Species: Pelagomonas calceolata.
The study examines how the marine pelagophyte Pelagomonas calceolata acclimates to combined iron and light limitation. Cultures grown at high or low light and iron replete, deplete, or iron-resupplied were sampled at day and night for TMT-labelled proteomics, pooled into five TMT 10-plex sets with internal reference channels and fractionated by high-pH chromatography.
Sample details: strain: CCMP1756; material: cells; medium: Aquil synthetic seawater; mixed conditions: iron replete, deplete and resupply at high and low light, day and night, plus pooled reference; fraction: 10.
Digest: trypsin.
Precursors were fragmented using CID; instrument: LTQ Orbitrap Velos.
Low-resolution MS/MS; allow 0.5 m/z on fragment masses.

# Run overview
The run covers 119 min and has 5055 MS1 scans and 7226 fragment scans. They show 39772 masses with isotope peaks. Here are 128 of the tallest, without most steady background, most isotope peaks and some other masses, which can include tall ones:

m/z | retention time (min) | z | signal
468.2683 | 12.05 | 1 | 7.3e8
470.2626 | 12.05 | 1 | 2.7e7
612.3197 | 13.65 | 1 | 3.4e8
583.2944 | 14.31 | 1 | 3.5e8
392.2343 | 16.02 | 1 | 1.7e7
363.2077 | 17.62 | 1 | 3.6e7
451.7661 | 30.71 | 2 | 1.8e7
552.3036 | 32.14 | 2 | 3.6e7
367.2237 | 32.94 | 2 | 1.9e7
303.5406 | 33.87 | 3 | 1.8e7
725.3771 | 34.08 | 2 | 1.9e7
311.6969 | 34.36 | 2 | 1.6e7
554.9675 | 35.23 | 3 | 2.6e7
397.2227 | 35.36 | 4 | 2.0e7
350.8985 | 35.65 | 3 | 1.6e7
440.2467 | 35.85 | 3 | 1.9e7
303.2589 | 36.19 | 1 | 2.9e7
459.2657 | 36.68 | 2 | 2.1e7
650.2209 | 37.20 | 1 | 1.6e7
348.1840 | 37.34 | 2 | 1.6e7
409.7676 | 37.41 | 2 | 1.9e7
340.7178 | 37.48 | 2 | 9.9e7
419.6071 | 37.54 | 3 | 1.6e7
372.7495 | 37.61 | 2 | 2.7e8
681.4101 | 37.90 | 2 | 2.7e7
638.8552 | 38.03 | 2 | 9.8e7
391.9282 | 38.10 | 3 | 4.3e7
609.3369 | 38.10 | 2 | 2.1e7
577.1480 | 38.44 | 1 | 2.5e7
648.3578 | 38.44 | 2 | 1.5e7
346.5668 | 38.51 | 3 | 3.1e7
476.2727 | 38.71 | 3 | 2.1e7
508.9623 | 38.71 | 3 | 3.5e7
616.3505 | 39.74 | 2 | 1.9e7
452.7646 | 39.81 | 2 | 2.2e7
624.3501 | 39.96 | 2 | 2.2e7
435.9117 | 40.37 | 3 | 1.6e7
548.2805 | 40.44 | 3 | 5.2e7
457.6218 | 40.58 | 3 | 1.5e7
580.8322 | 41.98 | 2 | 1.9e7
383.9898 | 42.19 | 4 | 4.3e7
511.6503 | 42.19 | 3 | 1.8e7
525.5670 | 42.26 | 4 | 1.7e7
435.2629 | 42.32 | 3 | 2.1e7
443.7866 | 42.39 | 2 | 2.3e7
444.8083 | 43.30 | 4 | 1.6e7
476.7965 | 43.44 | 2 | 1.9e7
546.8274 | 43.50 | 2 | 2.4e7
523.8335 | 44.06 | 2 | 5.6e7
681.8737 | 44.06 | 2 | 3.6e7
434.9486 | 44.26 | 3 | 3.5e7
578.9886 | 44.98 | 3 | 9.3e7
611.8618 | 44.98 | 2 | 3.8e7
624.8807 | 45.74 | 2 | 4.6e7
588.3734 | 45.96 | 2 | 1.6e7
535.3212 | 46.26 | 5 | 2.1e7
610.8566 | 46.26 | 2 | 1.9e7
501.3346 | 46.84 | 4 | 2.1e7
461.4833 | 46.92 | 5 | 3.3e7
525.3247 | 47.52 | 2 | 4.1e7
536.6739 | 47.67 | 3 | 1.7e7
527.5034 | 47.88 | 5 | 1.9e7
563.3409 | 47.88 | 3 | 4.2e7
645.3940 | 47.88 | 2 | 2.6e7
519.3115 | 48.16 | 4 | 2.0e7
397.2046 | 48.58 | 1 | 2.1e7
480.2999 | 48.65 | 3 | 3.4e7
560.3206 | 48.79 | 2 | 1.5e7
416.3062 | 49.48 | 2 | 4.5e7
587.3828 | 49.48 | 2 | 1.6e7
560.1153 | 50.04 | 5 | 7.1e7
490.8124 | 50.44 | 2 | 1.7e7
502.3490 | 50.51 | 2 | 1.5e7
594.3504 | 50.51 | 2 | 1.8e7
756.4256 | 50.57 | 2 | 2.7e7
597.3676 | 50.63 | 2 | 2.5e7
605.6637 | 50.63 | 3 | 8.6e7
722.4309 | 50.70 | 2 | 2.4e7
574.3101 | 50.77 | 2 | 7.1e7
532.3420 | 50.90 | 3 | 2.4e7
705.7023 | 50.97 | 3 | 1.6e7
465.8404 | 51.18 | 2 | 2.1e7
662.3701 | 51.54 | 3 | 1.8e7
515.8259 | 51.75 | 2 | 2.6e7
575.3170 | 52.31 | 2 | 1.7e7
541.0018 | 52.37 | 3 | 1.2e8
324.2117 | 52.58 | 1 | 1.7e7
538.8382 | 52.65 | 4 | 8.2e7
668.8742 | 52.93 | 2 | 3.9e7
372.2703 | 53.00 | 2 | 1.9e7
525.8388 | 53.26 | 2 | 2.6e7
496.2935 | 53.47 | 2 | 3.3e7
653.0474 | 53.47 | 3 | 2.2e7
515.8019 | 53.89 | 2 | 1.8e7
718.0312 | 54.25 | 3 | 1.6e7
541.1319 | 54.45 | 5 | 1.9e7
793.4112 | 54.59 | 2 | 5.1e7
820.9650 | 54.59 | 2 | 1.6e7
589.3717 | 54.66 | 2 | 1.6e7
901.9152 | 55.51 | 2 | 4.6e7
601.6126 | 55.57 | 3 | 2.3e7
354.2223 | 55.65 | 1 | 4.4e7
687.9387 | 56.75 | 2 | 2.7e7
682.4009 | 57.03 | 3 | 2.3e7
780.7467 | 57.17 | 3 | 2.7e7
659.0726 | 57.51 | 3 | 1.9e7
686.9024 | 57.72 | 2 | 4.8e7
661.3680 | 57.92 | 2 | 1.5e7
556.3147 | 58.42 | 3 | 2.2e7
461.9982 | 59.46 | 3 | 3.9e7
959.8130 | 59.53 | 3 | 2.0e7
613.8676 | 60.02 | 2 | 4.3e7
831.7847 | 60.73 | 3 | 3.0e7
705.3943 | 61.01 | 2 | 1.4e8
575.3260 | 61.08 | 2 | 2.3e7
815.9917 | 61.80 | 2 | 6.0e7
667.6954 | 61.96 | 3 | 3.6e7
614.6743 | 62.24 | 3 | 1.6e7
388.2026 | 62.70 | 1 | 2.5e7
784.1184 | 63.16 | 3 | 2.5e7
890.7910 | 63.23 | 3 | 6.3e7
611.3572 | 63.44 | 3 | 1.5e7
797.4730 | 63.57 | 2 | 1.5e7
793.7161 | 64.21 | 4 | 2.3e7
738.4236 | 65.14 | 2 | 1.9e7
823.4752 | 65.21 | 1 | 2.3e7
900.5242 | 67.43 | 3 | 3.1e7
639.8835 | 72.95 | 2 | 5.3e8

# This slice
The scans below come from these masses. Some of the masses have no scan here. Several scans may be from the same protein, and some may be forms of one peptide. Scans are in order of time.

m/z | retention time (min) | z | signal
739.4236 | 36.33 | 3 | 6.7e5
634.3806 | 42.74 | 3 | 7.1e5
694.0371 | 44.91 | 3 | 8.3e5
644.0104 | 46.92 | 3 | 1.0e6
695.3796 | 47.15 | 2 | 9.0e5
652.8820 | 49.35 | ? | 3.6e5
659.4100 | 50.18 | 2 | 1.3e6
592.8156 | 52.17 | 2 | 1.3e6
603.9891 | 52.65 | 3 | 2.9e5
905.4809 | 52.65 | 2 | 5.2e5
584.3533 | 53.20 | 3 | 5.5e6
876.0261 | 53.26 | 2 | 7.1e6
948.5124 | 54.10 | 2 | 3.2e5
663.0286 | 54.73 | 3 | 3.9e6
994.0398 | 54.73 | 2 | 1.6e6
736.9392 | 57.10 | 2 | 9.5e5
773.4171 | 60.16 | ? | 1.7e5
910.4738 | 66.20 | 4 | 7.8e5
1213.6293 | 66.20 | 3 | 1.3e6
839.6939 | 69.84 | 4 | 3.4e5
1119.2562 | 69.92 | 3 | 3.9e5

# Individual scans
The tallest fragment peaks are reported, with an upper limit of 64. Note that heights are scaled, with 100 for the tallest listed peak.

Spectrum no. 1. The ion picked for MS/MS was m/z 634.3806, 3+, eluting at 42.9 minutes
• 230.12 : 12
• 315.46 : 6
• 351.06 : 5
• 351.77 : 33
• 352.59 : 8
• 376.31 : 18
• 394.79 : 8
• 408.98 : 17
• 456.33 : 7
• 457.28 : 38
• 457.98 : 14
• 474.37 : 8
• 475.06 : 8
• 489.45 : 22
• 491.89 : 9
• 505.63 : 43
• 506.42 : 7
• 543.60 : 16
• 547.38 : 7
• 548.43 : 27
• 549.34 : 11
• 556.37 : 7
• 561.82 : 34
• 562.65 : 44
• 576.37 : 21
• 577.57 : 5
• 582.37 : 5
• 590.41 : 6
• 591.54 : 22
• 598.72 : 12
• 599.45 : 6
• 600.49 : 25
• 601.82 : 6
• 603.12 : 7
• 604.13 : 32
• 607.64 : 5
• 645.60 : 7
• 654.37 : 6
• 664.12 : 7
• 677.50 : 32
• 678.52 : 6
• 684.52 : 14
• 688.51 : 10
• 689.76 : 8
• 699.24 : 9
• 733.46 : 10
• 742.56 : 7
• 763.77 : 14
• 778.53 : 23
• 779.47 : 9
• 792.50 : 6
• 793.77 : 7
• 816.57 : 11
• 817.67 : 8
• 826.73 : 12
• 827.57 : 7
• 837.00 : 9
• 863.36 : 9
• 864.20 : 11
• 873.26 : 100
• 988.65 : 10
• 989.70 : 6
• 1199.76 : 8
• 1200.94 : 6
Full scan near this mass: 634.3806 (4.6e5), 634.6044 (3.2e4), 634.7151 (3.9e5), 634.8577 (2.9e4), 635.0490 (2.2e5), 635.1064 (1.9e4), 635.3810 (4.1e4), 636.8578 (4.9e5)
Annotation:
* 376.31 = y1
* 576.37 = y3
* 677.50 = y4
* 778.53 = y5
* 988.65 = y7
* 543.60 = y8^2+
* 1199.76 = y10
* 600.49 = y10^2+
* 351.77 = b2^2+
* 816.57 = b4
* 408.98 = b4^2+
* 457.28 = b5^2+
* 562.65 = b7^2+
* 699.24 = b10^2+
* 763.77 = b11^2+
* 591.54 = y10-18^2+
* 684.52 = b2-18
* 742.56 = b3-17
* 604.13 = b8-18^2+
* 505.63 = b6^2+ or y2
* 577.57 = y3 M+1
* 678.52 = y4 M+1
* 779.47 = y5 M+1
* 989.70 = y7 M+1
* 1200.94 = y10 M+1
Top candidate: [TMT6plex]-K[TMT6plex]DGGPPLTTAEK[TMT6plex], 99%

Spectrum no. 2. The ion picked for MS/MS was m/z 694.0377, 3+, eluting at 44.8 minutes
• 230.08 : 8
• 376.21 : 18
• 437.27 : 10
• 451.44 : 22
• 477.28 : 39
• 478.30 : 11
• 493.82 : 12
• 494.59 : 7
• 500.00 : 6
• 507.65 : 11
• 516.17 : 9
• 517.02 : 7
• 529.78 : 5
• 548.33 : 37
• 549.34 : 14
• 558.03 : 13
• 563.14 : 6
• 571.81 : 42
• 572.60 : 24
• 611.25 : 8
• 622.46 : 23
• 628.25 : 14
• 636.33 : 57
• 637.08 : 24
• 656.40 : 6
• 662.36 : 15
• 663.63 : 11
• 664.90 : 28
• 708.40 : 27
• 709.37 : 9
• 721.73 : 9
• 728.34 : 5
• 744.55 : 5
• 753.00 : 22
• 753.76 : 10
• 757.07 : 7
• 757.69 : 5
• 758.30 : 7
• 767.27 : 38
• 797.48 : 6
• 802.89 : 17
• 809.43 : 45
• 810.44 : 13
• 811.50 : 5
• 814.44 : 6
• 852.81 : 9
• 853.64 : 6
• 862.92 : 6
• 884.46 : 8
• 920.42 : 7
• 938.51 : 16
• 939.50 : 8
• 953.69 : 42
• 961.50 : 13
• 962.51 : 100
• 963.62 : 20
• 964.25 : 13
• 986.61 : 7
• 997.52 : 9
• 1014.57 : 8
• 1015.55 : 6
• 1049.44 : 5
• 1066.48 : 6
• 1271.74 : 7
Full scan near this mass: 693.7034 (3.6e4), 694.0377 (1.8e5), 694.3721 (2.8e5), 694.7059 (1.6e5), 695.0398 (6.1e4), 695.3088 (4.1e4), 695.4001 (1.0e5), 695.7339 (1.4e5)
Annotation:
* 376.21 = y1
* 477.28 = y2
* 548.33 = y3
* 708.40 = y4
* 809.43 = y5
* 938.51 = y6
* 1066.48 = y7
* 628.25 = b3
* 814.44 = b4
* 451.44 = b5^2+
* 1014.57 = b6
* 507.65 = b6^2+
* 571.81 = b7^2+
* 1271.74 = b8
* 636.33 = b8^2+
* 767.27 = b10^2+
* 802.89 = b11^2+
* 852.81 = b12^2+
* 920.42 = y6-18
* 1049.44 = y7-17
* 611.25 = b3-17
* 797.48 = b4-17
* 884.46 = b5-17
* 997.52 = b6-17
* 478.30 = y2 M+1
* 549.34 = y3 M+1
* 709.37 = y4 M+1
* 810.44 = y5 M+1
* 939.50 = y6 M+1
* 1015.55 = b6 M+1
Top candidate: [TMT6plex]-NRQWSIQETC[Carbamidomethyl]ATK[TMT6plex], 99%

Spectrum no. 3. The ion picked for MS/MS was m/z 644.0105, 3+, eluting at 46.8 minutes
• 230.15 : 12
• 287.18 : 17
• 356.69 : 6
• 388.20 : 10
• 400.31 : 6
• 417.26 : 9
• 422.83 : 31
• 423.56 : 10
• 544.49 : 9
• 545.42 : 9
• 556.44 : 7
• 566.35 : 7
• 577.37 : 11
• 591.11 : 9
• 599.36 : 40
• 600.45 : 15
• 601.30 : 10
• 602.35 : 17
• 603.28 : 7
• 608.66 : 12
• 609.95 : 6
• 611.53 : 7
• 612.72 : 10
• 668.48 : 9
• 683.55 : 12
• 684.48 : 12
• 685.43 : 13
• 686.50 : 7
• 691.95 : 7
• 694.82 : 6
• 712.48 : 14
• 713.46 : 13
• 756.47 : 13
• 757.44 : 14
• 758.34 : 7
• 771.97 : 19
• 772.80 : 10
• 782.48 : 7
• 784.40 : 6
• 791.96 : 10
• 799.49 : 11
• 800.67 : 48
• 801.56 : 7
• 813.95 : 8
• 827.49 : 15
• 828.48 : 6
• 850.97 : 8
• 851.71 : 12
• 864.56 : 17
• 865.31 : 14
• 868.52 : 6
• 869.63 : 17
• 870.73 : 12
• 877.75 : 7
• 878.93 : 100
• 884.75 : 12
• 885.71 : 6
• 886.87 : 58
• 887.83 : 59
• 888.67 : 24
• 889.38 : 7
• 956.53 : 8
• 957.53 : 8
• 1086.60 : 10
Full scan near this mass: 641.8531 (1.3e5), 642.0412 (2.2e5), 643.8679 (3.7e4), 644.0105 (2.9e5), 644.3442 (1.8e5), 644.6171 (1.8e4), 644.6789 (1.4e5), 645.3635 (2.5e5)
Annotation:
* 417.26 = y3
* 422.83 = y7^2+
* 566.35 = y10^2+
* 609.95 = y11^2+
* 694.82 = y13^2+
* 771.97 = y15^2+
* 800.67 = y16^2+
* 388.20 = b2
* 599.36 = b5
* 712.48 = b6
* 799.49 = b7
* 957.53 = b9
* 1086.60 = b10
* 757.44 = b14^2+
* 813.95 = b15^2+
* 878.93 = b16^2+
* 556.44 = y4-17
* 685.43 = y5-17
* 756.47 = y6-17
* 827.49 = y7-17
* 956.53 = y8-17
* 868.52 = b8-18
* 869.63 = b16-18^2+
* 287.18 = y2-17 or y4^2+
* 684.48 = y5-18 or a6
* 600.45 = b5 M+1
* 686.50 = y5-17 M+1
* 828.48 = y7-17 M+1
Top candidate: [TMT6plex]-TGPGGLSSAEAAERLER, 99%

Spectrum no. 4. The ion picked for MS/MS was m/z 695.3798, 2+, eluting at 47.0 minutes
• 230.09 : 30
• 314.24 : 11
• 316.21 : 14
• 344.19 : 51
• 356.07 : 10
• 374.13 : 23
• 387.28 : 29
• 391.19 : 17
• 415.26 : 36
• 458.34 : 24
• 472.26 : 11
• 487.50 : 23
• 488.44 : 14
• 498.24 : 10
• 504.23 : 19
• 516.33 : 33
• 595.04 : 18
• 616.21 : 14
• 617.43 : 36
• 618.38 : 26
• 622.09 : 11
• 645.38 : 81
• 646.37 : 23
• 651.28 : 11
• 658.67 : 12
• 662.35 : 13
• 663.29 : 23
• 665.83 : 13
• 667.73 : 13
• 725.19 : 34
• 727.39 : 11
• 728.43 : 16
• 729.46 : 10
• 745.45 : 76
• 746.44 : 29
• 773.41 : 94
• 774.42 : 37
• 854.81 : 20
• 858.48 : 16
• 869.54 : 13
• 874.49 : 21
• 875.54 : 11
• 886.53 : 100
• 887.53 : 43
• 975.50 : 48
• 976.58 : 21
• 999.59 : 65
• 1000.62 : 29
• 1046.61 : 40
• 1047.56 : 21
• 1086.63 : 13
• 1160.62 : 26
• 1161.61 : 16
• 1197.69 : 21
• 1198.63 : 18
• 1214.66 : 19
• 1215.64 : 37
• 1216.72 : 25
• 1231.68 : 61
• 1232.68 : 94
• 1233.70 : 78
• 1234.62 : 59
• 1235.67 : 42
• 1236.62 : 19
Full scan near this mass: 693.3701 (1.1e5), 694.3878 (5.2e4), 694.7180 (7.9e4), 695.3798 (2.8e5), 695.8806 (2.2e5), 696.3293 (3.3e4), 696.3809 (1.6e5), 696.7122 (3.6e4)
Annotation:
* 391.19 = y3
* 504.23 = y4
* 617.43 = y5
* 745.45 = y6
* 874.49 = y7
* 975.50 = y8
* 1046.61 = y9
* 344.19 = b1
* 415.26 = b2
* 516.33 = b3
* 645.38 = b4
* 773.41 = b5
* 886.53 = b6
* 999.59 = b7
* 1086.63 = b8
* 1215.64 = b9
* 727.39 = y6-18
* 728.43 = y6-17
* 498.24 = b3-18
* 869.54 = b6-17
* 1197.69 = b9-18
* 316.21 = a1
* 387.28 = a2
* 858.48 = a6
* 646.37 = b4 M+1
* 746.44 = y6 M+1
* 774.42 = b5 M+1
* 875.54 = y7 M+1
* 887.53 = b6 M+1
* 976.58 = y8 M+1
* 1000.62 = b7 M+1
* 1047.56 = y9 M+1
* 1216.72 = b9 M+1
Top candidate: [TMT6plex]-NATEQLISER, 99%

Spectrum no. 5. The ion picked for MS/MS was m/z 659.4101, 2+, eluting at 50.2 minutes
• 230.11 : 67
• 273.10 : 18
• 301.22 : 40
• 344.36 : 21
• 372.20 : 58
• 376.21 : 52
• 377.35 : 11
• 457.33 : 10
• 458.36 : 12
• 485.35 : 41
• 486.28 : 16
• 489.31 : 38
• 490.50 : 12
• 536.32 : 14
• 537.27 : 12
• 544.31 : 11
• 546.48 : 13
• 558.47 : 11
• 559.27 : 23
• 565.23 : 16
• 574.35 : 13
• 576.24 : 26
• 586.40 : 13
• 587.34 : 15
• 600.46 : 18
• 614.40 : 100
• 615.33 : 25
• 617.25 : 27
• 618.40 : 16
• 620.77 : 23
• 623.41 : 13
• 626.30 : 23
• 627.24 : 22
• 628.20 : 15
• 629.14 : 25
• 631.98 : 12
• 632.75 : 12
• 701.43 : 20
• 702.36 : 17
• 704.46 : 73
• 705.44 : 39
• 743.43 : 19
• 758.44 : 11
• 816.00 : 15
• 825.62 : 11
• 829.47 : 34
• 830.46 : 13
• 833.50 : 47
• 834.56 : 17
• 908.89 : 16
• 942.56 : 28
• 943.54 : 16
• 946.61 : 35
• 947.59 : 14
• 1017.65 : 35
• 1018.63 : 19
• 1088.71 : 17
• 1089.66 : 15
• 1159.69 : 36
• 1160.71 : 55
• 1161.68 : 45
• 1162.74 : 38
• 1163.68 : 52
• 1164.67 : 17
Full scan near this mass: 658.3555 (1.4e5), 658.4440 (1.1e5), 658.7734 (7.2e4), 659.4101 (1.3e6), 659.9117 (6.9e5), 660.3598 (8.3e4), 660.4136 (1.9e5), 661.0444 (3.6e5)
Annotation:
* 376.21 = y1
* 489.31 = y2
* 704.46 = y4
* 833.50 = y5
* 946.61 = y6
* 1017.65 = y7
* 301.22 = b1
* 372.20 = b2
* 485.35 = b3
* 614.40 = b4
* 701.43 = b5
* 829.47 = b6
* 942.56 = b7
* 457.33 = a3
* 586.40 = a4
* 377.35 = y1 M+1
* 486.28 = b3 M+1
* 490.50 = y2 M+1
* 615.33 = b4 M+1
* 705.44 = y4 M+1
* 830.46 = b6 M+1
* 834.56 = y5 M+1
* 943.54 = b7 M+1
* 947.59 = y6 M+1
* 1018.63 = y7 M+1
Top candidate: [TMT6plex]-AALESQLK[TMT6plex], 99%

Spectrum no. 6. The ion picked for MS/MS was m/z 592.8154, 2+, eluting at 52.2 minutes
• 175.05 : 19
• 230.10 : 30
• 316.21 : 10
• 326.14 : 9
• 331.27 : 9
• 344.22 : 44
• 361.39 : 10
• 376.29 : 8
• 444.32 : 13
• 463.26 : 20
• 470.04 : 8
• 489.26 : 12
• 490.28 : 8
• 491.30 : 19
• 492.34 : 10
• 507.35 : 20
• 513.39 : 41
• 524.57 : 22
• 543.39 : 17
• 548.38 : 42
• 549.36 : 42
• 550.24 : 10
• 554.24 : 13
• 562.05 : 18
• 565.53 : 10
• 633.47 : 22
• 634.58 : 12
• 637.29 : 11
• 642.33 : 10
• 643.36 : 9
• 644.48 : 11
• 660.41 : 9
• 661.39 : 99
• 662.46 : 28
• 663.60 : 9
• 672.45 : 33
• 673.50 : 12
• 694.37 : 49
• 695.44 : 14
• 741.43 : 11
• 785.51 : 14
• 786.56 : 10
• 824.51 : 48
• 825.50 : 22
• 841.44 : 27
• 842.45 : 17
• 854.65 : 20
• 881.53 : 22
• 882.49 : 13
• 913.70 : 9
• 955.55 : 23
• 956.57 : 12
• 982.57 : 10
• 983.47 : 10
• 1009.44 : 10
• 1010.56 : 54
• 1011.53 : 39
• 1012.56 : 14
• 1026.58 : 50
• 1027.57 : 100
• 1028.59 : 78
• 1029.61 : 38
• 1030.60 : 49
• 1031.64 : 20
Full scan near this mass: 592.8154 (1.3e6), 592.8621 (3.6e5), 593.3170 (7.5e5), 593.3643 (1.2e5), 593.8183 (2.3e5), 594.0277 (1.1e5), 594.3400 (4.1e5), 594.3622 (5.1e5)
Annotation:
* 175.05 = y1
* 637.29 = y5
* 694.37 = y6
* 841.44 = y7
* 344.22 = b1
* 491.30 = b2
* 548.38 = b3
* 661.39 = b4
* 824.51 = b5
* 881.53 = b6
* 1010.56 = b7
* 644.48 = b4-17
* 316.21 = a1
* 463.26 = a2
* 633.47 = a4
* 982.57 = a7
* 662.46 = b4 M+1
* 695.44 = y6 M+1
* 825.50 = b5 M+1
* 842.45 = y7 M+1
* 882.49 = b6 M+1
* 1011.53 = b7 M+1
Top candidate: [TMT6plex]-NFGLYGER, 99%

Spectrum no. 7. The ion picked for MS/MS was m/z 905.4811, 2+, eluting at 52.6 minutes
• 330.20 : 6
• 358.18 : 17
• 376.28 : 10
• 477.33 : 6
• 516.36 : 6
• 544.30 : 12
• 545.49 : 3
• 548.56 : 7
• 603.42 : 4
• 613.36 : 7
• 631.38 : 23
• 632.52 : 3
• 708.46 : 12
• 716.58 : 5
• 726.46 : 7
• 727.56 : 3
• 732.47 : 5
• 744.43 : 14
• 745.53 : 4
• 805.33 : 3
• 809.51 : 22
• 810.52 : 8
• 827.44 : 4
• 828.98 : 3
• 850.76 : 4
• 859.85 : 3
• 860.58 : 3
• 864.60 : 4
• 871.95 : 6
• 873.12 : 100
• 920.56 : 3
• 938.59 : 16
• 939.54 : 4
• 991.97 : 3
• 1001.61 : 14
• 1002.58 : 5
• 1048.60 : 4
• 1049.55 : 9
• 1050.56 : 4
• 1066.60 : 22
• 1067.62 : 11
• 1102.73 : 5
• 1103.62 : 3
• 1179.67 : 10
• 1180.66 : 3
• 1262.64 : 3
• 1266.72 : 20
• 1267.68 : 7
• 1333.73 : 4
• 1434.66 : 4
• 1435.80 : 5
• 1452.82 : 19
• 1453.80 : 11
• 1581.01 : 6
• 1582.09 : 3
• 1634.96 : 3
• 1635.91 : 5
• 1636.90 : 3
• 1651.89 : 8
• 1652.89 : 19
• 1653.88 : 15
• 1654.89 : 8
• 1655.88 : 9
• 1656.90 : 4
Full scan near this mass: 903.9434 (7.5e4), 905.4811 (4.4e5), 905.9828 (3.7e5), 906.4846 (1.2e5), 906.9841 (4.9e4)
Relative to scan 2, this peptide measures about 270.14 Da lighter. The peaks in common include scan 2's y1, y2, y3, y4, y5, y6 and y7. Shifted by that mass: that scan's b3 to 358.18 (b1 here), b4 to 544.30 (b2 here), b6 to 744.43 (b4 here), b8 to 1001.61 (b6 here).
Annotation:
* 376.28 = y1
* 477.33 = y2
* 548.56 = y3
* 708.46 = y4
* 809.51 = y5
* 938.59 = y6
* 1066.60 = y7
* 1179.67 = y8
* 1266.72 = y9
* 1452.82 = y10
* 358.18 = b1
* 544.30 = b2
* 631.38 = b3
* 744.43 = b4
* 1001.61 = b6
* 1102.73 = b7
* 1262.64 = b8
* 1333.73 = b9
* 1434.66 = b10
* 920.56 = y6-18
* 1048.60 = y7-18
* 1049.55 = y7-17
* 1435.80 = y10-17
* 613.36 = b3-18
* 726.46 = b4-18
* 330.20 = a1
* 516.36 = a2
* 603.42 = a3
* 716.58 = a4
* 545.49 = b2 M+1
* 632.52 = b3 M+1
* 745.53 = b4 M+1
* 810.52 = y5 M+1
* 939.54 = y6 M+1
* 1002.58 = b6 M+1
* 1050.56 = y7-17 M+1
* 1067.62 = y7 M+1
* 1103.62 = b7 M+1
* 1180.66 = y8 M+1
* 1267.68 = y9 M+1
* 1453.80 = y10 M+1
Top candidate: [TMT6plex]-QWSIQETC[Carbamidomethyl]ATK[TMT6plex], 99%

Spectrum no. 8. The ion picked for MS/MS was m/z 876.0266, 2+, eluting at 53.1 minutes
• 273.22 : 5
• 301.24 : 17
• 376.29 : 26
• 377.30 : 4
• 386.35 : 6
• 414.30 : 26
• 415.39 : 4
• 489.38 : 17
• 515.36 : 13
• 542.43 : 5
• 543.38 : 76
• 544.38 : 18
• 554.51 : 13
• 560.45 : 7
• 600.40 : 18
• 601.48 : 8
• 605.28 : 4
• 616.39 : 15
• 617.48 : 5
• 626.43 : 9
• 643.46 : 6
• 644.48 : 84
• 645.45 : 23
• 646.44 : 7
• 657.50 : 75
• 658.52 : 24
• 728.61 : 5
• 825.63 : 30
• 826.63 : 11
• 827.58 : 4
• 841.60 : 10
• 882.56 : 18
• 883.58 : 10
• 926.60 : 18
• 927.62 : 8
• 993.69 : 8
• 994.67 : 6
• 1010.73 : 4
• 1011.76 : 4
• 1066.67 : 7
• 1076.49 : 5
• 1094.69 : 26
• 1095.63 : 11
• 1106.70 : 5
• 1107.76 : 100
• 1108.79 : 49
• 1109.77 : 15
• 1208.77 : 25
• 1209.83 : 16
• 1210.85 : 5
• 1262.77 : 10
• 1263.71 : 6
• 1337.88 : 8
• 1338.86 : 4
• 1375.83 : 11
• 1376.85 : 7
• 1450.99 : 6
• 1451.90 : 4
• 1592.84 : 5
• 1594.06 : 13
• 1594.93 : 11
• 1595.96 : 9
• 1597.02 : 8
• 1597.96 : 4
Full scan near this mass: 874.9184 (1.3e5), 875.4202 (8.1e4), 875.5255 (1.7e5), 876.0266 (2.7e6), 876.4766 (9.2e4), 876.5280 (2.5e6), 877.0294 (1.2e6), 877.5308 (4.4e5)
Annotation:
* 376.29 = y1
* 489.38 = y2
* 560.45 = y3
* 657.50 = y4
* 728.61 = y5
* 825.63 = y6
* 882.56 = y7
* 1010.73 = y8
* 1107.76 = y9
* 554.51 = y9^2+
* 1208.77 = y10
* 1337.88 = y11
* 1450.99 = y12
* 301.24 = b1
* 414.30 = b2
* 543.38 = b3
* 644.48 = b4
* 926.60 = b7
* 1094.69 = b9
* 1262.77 = b11
* 1375.83 = b12
* 542.43 = y3-18
* 993.69 = y8-17
* 626.43 = b4-18
* 273.22 = a1
* 386.35 = a2
* 515.36 = a3
* 616.39 = a4
* 1066.67 = a9
* 377.30 = y1 M+1
* 415.39 = b2 M+1
* 544.38 = b3 M+1
* 645.45 = b4 M+1
* 658.52 = y4 M+1
* 826.63 = y6 M+1
* 883.58 = y7 M+1
* 927.62 = b7 M+1
* 994.67 = y8-17 M+1
* 1095.63 = b9 M+1
* 1108.79 = y9 M+1
* 1209.83 = y10 M+1
* 1263.71 = b11 M+1
* 1338.86 = y11 M+1
* 1376.85 = b12 M+1
* 1451.90 = y12 M+1
Top candidate: [TMT6plex]-ALETPQGPAPALK[TMT6plex], 99%

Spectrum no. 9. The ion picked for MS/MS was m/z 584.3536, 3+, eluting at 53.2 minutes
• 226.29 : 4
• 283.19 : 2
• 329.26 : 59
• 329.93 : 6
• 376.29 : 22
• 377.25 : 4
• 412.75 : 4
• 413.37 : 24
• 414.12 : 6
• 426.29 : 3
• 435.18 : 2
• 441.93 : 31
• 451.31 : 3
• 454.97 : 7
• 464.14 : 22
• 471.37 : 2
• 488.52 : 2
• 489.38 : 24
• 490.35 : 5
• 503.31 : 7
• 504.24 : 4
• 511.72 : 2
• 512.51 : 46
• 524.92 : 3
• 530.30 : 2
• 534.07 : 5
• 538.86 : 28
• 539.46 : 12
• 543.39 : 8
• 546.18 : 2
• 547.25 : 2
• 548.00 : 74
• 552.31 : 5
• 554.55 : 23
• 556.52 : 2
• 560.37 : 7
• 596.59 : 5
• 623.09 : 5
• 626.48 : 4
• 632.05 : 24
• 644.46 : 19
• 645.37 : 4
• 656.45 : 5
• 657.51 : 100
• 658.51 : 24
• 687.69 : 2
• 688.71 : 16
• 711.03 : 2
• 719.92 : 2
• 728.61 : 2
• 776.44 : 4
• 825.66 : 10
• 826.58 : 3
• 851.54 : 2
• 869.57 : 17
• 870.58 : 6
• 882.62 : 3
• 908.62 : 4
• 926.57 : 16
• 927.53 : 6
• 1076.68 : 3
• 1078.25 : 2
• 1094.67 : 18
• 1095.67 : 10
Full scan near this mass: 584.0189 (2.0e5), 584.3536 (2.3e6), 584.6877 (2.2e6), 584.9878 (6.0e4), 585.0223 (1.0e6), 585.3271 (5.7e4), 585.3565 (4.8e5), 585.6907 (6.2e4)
The same neutral mass as scan 8, at another charge and at about the same time. Recurring here: that scan's y1, y2, y3, y4, y5, y6, y7 and y9^2+.
Annotation:
* 376.29 = y1
* 489.38 = y2
* 560.37 = y3
* 657.51 = y4
* 329.26 = y4^2+
* 728.61 = y5
* 825.66 = y6
* 413.37 = y6^2+
* 882.62 = y7
* 441.93 = y7^2+
* 554.55 = y9^2+
* 644.46 = b4
* 869.57 = b6
* 926.57 = b7
* 464.14 = b7^2+
* 512.51 = b8^2+
* 1094.67 = b9
* 548.00 = b9^2+
* 632.05 = b11^2+
* 688.71 = b12^2+
* 471.37 = y2-18
* 626.48 = b4-18
* 851.54 = b6-18
* 426.29 = b6-18^2+
* 503.31 = b8-18^2+
* 1076.68 = b9-18
* 538.86 = b9-18^2+
* 377.25 = y1 M+1
* 490.35 = y2 M+1
* 645.37 = b4 M+1
* 658.51 = y4 M+1
* 826.58 = y6 M+1
* 870.58 = b6 M+1
* 927.53 = b7 M+1
* 1095.67 = b9 M+1
Top candidate: [TMT6plex]-ALETPQGPAPALK[TMT6plex], 99%

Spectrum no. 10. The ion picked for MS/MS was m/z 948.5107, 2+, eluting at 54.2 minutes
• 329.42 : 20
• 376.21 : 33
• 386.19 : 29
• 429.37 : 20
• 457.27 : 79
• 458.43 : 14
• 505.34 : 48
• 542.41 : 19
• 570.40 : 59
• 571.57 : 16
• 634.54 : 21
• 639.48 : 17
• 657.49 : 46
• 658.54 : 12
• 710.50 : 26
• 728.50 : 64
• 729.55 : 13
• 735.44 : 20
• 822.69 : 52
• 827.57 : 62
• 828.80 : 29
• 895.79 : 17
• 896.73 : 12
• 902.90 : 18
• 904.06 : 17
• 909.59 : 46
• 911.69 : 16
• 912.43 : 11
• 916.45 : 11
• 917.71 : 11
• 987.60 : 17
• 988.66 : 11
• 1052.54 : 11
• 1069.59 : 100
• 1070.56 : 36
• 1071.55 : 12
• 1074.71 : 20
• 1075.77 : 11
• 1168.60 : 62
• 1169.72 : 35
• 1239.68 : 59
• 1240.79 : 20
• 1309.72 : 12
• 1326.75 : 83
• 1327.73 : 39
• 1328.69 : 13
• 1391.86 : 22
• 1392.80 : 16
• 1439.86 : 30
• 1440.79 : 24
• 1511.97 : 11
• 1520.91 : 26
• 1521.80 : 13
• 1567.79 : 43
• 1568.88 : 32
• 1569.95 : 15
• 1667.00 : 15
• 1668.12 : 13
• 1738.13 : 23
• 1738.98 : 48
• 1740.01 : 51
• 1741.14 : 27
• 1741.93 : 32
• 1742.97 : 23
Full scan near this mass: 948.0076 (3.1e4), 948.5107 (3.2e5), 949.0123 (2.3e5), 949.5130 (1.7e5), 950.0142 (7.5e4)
Annotation:
* 376.21 = y1
* 505.34 = y2
* 634.54 = y3
* 735.44 = y4
* 909.59 = y6
* 1069.59 = y7
* 1168.60 = y8
* 1239.68 = y9
* 1326.75 = y10
* 1439.86 = y11
* 1567.79 = y13
* 329.42 = b1
* 386.19 = b2
* 457.27 = b3
* 570.40 = b4
* 657.49 = b5
* 728.50 = b6
* 827.57 = b7
* 987.60 = b8
* 1074.71 = b9
* 1391.86 = b12
* 1520.91 = b13
* 1052.54 = y7-17
* 1309.72 = y10-17
* 639.48 = b5-18
* 710.50 = b6-18
* 429.37 = a3
* 542.41 = a4
* 458.43 = b3 M+1
* 571.57 = b4 M+1
* 658.54 = b5 M+1
* 729.55 = b6 M+1
* 988.66 = b8 M+1
* 1070.56 = y7 M+1
* 1075.77 = b9 M+1
* 1169.72 = y8 M+1
* 1240.79 = y9 M+1
* 1327.73 = y10 M+1
* 1392.80 = b12 M+1
* 1440.79 = y11 M+1
* 1521.80 = b13 M+1
* 1568.88 = y13 M+1
Top candidate: [TMT6plex]-VGALSAVC[Carbamidomethyl]SSTEEK[TMT6plex], 99%

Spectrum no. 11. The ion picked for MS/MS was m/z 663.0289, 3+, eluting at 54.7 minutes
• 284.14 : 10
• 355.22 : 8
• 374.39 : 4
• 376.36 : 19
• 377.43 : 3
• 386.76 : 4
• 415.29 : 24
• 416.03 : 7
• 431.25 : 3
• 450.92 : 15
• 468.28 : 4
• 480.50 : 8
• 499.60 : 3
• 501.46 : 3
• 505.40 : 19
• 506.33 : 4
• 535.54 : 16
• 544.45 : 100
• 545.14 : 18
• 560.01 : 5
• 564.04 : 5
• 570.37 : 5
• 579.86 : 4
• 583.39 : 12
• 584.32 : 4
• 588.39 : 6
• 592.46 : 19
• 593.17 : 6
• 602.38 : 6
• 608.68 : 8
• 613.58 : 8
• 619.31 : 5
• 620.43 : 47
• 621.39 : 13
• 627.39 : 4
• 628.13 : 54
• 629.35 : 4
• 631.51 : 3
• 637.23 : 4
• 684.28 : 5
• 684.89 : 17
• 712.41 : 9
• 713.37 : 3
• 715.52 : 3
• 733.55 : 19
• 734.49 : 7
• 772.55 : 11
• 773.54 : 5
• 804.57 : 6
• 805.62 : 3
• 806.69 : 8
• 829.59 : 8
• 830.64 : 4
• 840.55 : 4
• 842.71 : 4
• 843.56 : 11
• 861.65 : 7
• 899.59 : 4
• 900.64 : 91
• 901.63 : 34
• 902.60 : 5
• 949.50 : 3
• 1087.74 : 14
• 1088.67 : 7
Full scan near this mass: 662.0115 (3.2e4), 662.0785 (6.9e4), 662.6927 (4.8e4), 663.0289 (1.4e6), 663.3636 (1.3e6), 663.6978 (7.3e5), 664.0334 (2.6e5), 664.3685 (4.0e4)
Annotation:
* 376.36 = y1
* 505.40 = y2
* 620.43 = y3
* 733.55 = y4
* 804.57 = y5
* 861.65 = y6
* 1087.74 = y8
* 544.45 = y8^2+
* 579.86 = y9^2+
* 501.46 = b3
* 588.39 = b4
* 772.55 = b6
* 829.59 = b7
* 415.29 = b7^2+
* 900.64 = b8
* 450.92 = b8^2+
* 564.04 = b10^2+
* 592.46 = b11^2+
* 628.13 = b12^2+
* 806.69 = b15^2+
* 715.52 = y4-18
* 843.56 = y6-18
* 535.54 = y8-18^2+
* 570.37 = b4-18
* 583.39 = b11-18^2+
* 631.51 = a5
* 377.43 = y1 M+1
* 506.33 = y2 M+1
* 621.39 = y3 M+1
* 734.49 = y4 M+1
* 773.54 = b6 M+1
* 805.62 = y5 M+1
* 830.64 = b7 M+1
* 901.63 = b8 M+1
* 1088.67 = y8 M+1
Top candidate: [TMT6plex]-AAESALGAPEGALDEK[TMT6plex], 99%

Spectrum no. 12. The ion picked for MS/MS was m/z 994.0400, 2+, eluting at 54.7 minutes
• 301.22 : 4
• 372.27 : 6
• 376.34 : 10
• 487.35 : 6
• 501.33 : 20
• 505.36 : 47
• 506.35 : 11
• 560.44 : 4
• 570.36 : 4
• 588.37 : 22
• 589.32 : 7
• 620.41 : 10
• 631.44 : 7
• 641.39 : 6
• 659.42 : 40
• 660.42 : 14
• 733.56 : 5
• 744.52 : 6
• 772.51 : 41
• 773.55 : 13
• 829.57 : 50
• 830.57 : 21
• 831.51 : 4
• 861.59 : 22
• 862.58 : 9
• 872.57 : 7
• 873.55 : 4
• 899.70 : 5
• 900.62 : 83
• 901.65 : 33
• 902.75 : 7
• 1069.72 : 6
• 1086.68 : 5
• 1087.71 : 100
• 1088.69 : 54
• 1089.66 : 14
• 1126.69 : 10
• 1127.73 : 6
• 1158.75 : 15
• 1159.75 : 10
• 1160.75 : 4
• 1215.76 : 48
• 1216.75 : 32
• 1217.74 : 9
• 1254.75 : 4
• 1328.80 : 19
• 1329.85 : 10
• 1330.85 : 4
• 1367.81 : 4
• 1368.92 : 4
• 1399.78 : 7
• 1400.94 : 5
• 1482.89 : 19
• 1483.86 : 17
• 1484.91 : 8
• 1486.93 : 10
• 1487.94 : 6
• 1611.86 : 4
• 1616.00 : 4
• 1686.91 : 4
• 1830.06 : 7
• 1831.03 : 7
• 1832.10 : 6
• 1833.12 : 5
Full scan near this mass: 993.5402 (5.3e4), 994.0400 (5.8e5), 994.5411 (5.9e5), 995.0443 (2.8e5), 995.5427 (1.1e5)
Same neutral mass as scan 11, in a different charge state and at about the same time. The peaks in common include scan 11's b7, b8, y1, y2, y3, y4, y6 and y8.
Annotation:
* 376.34 = y1
* 505.36 = y2
* 620.41 = y3
* 733.56 = y4
* 861.59 = y6
* 1087.71 = y8
* 1158.75 = y9
* 1215.76 = y10
* 1328.80 = y11
* 1399.78 = y12
* 1486.93 = y13
* 1616.00 = y14
* 1686.91 = y15
* 301.22 = b1
* 372.27 = b2
* 501.33 = b3
* 588.37 = b4
* 659.42 = b5
* 772.51 = b6
* 829.57 = b7
* 900.62 = b8
* 1126.69 = b10
* 1254.75 = b12
* 1367.81 = b13
* 1482.89 = b14
* 1611.86 = b15
* 487.35 = y2-18
* 1069.72 = y8-18
* 570.36 = b4-18
* 641.39 = b5-18
* 560.44 = a4
* 631.44 = a5
* 744.52 = a6
* 872.57 = a8
* 506.35 = y2 M+1
* 589.32 = b4 M+1
* 660.42 = b5 M+1
* 773.55 = b6 M+1
* 830.57 = b7 M+1
* 862.58 = y6 M+1
* 901.65 = b8 M+1
* 1088.69 = y8 M+1
* 1127.73 = b10 M+1
* 1159.75 = y9 M+1
* 1216.75 = y10 M+1
* 1329.85 = y11 M+1
* 1368.92 = b13 M+1
* 1400.94 = y12 M+1
* 1483.86 = b14 M+1
* 1487.94 = y13 M+1
Top candidate: [TMT6plex]-AAESALGAPEGALDEK[TMT6plex], 99%

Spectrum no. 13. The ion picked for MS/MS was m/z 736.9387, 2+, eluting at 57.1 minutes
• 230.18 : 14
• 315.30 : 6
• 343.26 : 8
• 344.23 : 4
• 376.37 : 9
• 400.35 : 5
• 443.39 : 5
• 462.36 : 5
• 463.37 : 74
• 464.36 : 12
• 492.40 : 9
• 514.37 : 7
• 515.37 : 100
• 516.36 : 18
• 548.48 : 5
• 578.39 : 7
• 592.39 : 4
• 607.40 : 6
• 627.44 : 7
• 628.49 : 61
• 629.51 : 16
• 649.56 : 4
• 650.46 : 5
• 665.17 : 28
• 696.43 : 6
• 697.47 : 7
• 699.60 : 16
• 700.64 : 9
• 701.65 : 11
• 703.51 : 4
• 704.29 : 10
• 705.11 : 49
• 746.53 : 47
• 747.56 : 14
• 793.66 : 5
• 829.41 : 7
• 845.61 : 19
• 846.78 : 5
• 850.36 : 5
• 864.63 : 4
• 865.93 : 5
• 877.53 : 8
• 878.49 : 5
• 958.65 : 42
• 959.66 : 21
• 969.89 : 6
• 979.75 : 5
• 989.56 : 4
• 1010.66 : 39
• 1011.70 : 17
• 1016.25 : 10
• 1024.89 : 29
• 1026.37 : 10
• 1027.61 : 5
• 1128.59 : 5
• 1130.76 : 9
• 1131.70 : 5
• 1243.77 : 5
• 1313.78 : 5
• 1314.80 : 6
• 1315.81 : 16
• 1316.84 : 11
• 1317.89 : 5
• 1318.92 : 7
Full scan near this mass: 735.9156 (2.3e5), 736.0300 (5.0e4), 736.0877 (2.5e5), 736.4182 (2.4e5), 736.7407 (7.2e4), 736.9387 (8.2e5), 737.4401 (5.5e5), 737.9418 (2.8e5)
Annotation:
* 376.37 = y1
* 463.37 = y2
* 578.39 = y3
* 649.56 = y4
* 746.53 = y5
* 845.61 = y6
* 958.65 = y7
* 1130.76 = y9
* 343.26 = b1
* 400.35 = b2
* 515.37 = b3
* 628.49 = b4
* 1010.66 = b8
* 877.53 = b7-18
* 315.30 = a1
* 464.36 = y2 M+1
* 516.36 = b3 M+1
* 629.51 = b4 M+1
* 747.56 = y5 M+1
* 846.78 = y6 M+1
* 878.49 = b7-18 M+1
* 959.66 = y7 M+1
* 1011.70 = b8 M+1
* 1131.70 = y9 M+1
Top candidate: [TMT6plex]-LGDIVPADSK[TMT6plex], 99%

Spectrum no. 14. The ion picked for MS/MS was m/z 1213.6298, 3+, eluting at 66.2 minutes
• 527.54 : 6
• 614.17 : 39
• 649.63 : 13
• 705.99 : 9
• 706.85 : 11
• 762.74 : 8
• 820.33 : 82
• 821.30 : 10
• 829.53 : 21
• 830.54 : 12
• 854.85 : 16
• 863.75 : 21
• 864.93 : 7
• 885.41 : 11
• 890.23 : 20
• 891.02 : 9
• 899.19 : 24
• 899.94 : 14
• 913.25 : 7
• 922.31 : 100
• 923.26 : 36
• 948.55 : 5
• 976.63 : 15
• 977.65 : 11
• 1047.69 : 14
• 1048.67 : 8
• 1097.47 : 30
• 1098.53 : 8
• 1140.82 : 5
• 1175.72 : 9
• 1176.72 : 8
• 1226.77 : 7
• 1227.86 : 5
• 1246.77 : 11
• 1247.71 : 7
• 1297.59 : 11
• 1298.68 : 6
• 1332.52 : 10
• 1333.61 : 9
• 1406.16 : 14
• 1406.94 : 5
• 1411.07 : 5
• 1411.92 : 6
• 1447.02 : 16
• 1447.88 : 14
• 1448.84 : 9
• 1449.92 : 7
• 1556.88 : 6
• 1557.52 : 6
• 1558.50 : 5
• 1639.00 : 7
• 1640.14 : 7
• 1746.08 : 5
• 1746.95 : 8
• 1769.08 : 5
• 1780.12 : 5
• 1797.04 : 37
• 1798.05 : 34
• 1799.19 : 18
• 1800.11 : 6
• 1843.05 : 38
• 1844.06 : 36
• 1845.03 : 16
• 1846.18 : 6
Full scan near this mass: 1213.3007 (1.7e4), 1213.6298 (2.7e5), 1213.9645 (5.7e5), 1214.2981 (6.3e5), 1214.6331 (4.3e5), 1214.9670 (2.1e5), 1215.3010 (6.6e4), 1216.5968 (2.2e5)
Annotation:
* 527.54 = y5
* 976.63 = y9
* 1047.69 = y10
* 1175.72 = y11
* 1246.77 = y12
* 1447.02 = y14
* 1746.08 = y17
* 1843.05 = y18
* 922.31 = y18^2+
* 1226.77 = b9
* 614.17 = b9^2+
* 649.63 = b10^2+
* 705.99 = b11^2+
* 762.74 = b12^2+
* 1639.00 = b13
* 820.33 = b13^2+
* 863.75 = b14^2+
* 1797.04 = b15
* 899.19 = b15^2+
* 1097.47 = b19^2+
* 1140.82 = b20^2+
* 1332.52 = b24^2+
* 1556.88 = b28^2+
* 913.25 = y18-18^2+
* 948.55 = y19-18^2+
* 1780.12 = b15-17
* 1769.08 = a15
* 829.53 = y8 or b5
* 1406.16 = y28^2+ or b25^2+
* 977.65 = y9 M+1
* 1048.67 = y10 M+1
* 1176.72 = y11 M+1
* 1227.86 = b9 M+1
* 1247.71 = y12 M+1
* 1447.88 = y14 M+1
* 1640.14 = b13 M+1
* 1798.05 = b15 M+1
* 1844.06 = y18 M+1
Top candidate: [TMT6plex]-RPQFAPGQDALLDSAPPSDSLAQAFSTNPAAIR, 99%

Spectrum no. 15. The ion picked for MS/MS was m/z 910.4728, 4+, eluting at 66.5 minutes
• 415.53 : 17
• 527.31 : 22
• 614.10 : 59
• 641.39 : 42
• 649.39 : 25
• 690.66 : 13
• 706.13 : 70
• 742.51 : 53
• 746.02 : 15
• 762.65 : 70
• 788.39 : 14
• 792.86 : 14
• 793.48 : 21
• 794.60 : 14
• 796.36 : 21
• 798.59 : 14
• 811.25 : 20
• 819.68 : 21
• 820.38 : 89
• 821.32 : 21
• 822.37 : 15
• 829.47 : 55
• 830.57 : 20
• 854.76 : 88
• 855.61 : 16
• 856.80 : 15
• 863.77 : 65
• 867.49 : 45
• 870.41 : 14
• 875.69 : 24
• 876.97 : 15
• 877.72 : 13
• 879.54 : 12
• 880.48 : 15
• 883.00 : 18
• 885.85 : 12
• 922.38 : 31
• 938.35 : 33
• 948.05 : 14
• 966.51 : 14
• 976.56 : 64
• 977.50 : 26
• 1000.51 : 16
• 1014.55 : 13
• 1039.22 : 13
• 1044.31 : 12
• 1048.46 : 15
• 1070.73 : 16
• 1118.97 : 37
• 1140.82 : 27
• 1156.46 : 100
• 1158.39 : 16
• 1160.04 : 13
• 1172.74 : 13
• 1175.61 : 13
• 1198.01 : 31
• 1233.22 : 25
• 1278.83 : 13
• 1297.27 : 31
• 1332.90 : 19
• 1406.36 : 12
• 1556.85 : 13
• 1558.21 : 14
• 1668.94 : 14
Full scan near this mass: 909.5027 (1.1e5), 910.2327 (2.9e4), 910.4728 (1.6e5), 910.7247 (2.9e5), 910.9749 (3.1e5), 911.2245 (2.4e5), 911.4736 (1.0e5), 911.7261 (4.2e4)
Same neutral mass as scan 14, at another charge and at about the same time. The peaks in common include that scan's b13^2+, b14^2+, b20^2+, b28^2+, y5, y9, y11 and y18^2+.
Annotation:
* 527.31 = y5
* 641.39 = y6
* 742.51 = y7
* 976.56 = y9
* 1175.61 = y11
* 922.38 = y18^2+
* 614.10 = b9^2+
* 649.39 = b10^2+
* 706.13 = b11^2+
* 762.65 = b12^2+
* 820.38 = b13^2+
* 863.77 = b14^2+
* 1140.82 = b20^2+
* 1556.85 = b28^2+
* 966.51 = b7-17
* 415.53 = b5^2+ or y8^2+
* 829.47 = y8 or b5
* 977.50 = y9 M+1
Top candidate: [TMT6plex]-RPQFAPGQDALLDSAPPSDSLAQAFSTNPAAIR, 90%

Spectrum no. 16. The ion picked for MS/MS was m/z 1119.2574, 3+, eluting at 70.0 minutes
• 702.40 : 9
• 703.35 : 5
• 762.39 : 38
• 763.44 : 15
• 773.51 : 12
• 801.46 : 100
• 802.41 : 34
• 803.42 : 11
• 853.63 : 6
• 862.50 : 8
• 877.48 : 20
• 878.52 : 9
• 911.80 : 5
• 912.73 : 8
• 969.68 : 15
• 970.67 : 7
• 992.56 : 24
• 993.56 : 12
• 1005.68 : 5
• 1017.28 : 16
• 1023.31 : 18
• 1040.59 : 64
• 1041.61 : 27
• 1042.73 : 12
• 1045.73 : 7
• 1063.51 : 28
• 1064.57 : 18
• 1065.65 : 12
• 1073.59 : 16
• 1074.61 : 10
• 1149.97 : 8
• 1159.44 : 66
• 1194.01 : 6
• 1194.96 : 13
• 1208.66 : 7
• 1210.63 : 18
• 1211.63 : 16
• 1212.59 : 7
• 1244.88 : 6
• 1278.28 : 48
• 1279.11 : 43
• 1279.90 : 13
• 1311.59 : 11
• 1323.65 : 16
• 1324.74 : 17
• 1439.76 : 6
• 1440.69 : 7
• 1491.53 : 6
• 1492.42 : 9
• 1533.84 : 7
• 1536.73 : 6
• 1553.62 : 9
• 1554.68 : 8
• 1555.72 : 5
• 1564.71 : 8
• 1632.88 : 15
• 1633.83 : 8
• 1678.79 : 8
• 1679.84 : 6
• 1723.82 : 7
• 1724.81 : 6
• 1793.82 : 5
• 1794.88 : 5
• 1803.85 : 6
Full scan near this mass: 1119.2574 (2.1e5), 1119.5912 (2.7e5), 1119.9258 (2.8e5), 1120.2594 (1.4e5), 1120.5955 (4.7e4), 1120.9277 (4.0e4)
Annotation:
* 762.39 = y5
* 877.48 = y6
* 992.56 = y7
* 1063.51 = y8
* 1210.63 = y9
* 1311.59 = y10
* 1439.76 = y11
* 1553.62 = y12
* 1723.82 = y14
* 862.50 = y14^2+
* 1017.28 = y17^2+
* 1194.01 = y21^2+
* 1278.28 = y23^2+
* 702.40 = b5
* 801.46 = b6
* 969.68 = b8
* 1040.59 = b9
* 1208.66 = b11
* 1323.65 = b12
* 1533.84 = b14
* 1632.88 = b15
* 1023.31 = b19^2+
* 1073.59 = b20^2+
* 1440.69 = b27^2+
* 1536.73 = y12-17
* 853.63 = y14-18^2+
* 763.44 = y5 M+1
* 802.41 = b6 M+1
* 878.52 = y6 M+1
* 970.67 = b8 M+1
* 993.56 = y7 M+1
* 1041.61 = b9 M+1
* 1064.57 = y8 M+1
* 1211.63 = y9 M+1
* 1554.68 = y12 M+1
* 1633.83 = b15 M+1
* 1724.81 = y14 M+1
Top candidate: [TMT6plex]-SAWAGVPAAPADPIVGLNQTFADDPSTTK[TMT6plex], 99%

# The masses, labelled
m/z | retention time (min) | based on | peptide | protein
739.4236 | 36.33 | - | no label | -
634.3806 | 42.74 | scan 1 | [TMT6plex]-K[TMT6plex]DGGPPLTTAEK[TMT6plex] | Myb-like domain-containing protein (A0A7S4E4X3)
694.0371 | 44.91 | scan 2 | [TMT6plex]-NRQWSIQETC[Carbamidomethyl]ATK[TMT6plex] | ADP-ribosylation factor-like protein 1 (A0A6S8TN75)
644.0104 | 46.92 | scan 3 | [TMT6plex]-TGPGGLSSAEAAERLER | Plasma membrane ATPase (A0A7S4E5U2)
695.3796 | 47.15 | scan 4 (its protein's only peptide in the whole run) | [TMT6plex]-NATEQLISER | SAP domain-containing protein (A0A8J2SM77) (rests on one peptide)
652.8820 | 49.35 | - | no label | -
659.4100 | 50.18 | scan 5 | [TMT6plex]-AALESQLK[TMT6plex] | Aspartate aminotransferase (A0A8J2WT57)
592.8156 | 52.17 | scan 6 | [TMT6plex]-NFGLYGER | Aspartate aminotransferase (A0A8J2WT57)
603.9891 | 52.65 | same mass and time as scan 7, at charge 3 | [TMT6plex]-QWSIQETC[Carbamidomethyl]ATK[TMT6plex] | ADP-ribosylation factor-like protein 1 (A0A6S8TN75)
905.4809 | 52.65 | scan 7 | [TMT6plex]-QWSIQETC[Carbamidomethyl]ATK[TMT6plex] | ADP-ribosylation factor-like protein 1 (A0A6S8TN75)
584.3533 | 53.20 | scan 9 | [TMT6plex]-ALETPQGPAPALK[TMT6plex] | Myb-like domain-containing protein (A0A7S4E4X3)
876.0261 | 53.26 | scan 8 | [TMT6plex]-ALETPQGPAPALK[TMT6plex] | Myb-like domain-containing protein (A0A7S4E4X3)
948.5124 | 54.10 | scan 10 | [TMT6plex]-VGALSAVC[Carbamidomethyl]SSTEEK[TMT6plex] | Aspartate aminotransferase (A0A8J2WT57)
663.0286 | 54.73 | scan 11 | [TMT6plex]-AAESALGAPEGALDEK[TMT6plex] | Myb-like domain-containing protein (A0A7S4E4X3)
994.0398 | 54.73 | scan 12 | [TMT6plex]-AAESALGAPEGALDEK[TMT6plex] | Myb-like domain-containing protein (A0A7S4E4X3)
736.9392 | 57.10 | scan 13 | [TMT6plex]-LGDIVPADSK[TMT6plex] | Plasma membrane ATPase (A0A7S4E5U2)
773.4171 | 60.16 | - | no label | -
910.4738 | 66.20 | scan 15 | [TMT6plex]-RPQFAPGQDALLDSAPPSDSLAQAFSTNPAAIR | Myb-like domain-containing protein (A0A7S4E4X3)
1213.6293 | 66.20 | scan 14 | [TMT6plex]-RPQFAPGQDALLDSAPPSDSLAQAFSTNPAAIR | Myb-like domain-containing protein (A0A7S4E4X3)
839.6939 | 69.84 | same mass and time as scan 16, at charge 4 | [TMT6plex]-SAWAGVPAAPADPIVGLNQTFADDPSTTK[TMT6plex] | Aspartate aminotransferase (A0A8J2WT57)
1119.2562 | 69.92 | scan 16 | [TMT6plex]-SAWAGVPAAPADPIVGLNQTFADDPSTTK[TMT6plex] | Aspartate aminotransferase (A0A8J2WT57)

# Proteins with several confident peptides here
- Scans 1, 8, 9, 11, 12, 14 and 15: 4 peptides of Myb-like domain-containing protein (PCAL00307_LOCUS5840, A0A7S4E4X3). These scans cover residues 147-179, 270-282, 323-334 and 356-371 of its 426 residues.
- Scans 2 and 7: 2 peptides of ADP-ribosylation factor-like protein 1 (PCAL00307_LOCUS7116, A0A6S8TN75). These scans cover residues 153-165 of its 183 residues.
- Scans 3 and 13: 2 peptides of Plasma membrane ATPase (PCAL00307_LOCUS6891, A0A7S4E5U2). These scans cover residues 51-67 and 174-183 of its 964 residues.
- Scans 5, 6, 10 and 16: 4 peptides of Aspartate aminotransferase (PECAL_2P02960, A0A8J2WT57). These scans cover residues 18-46 and 273-302 of its 423 residues.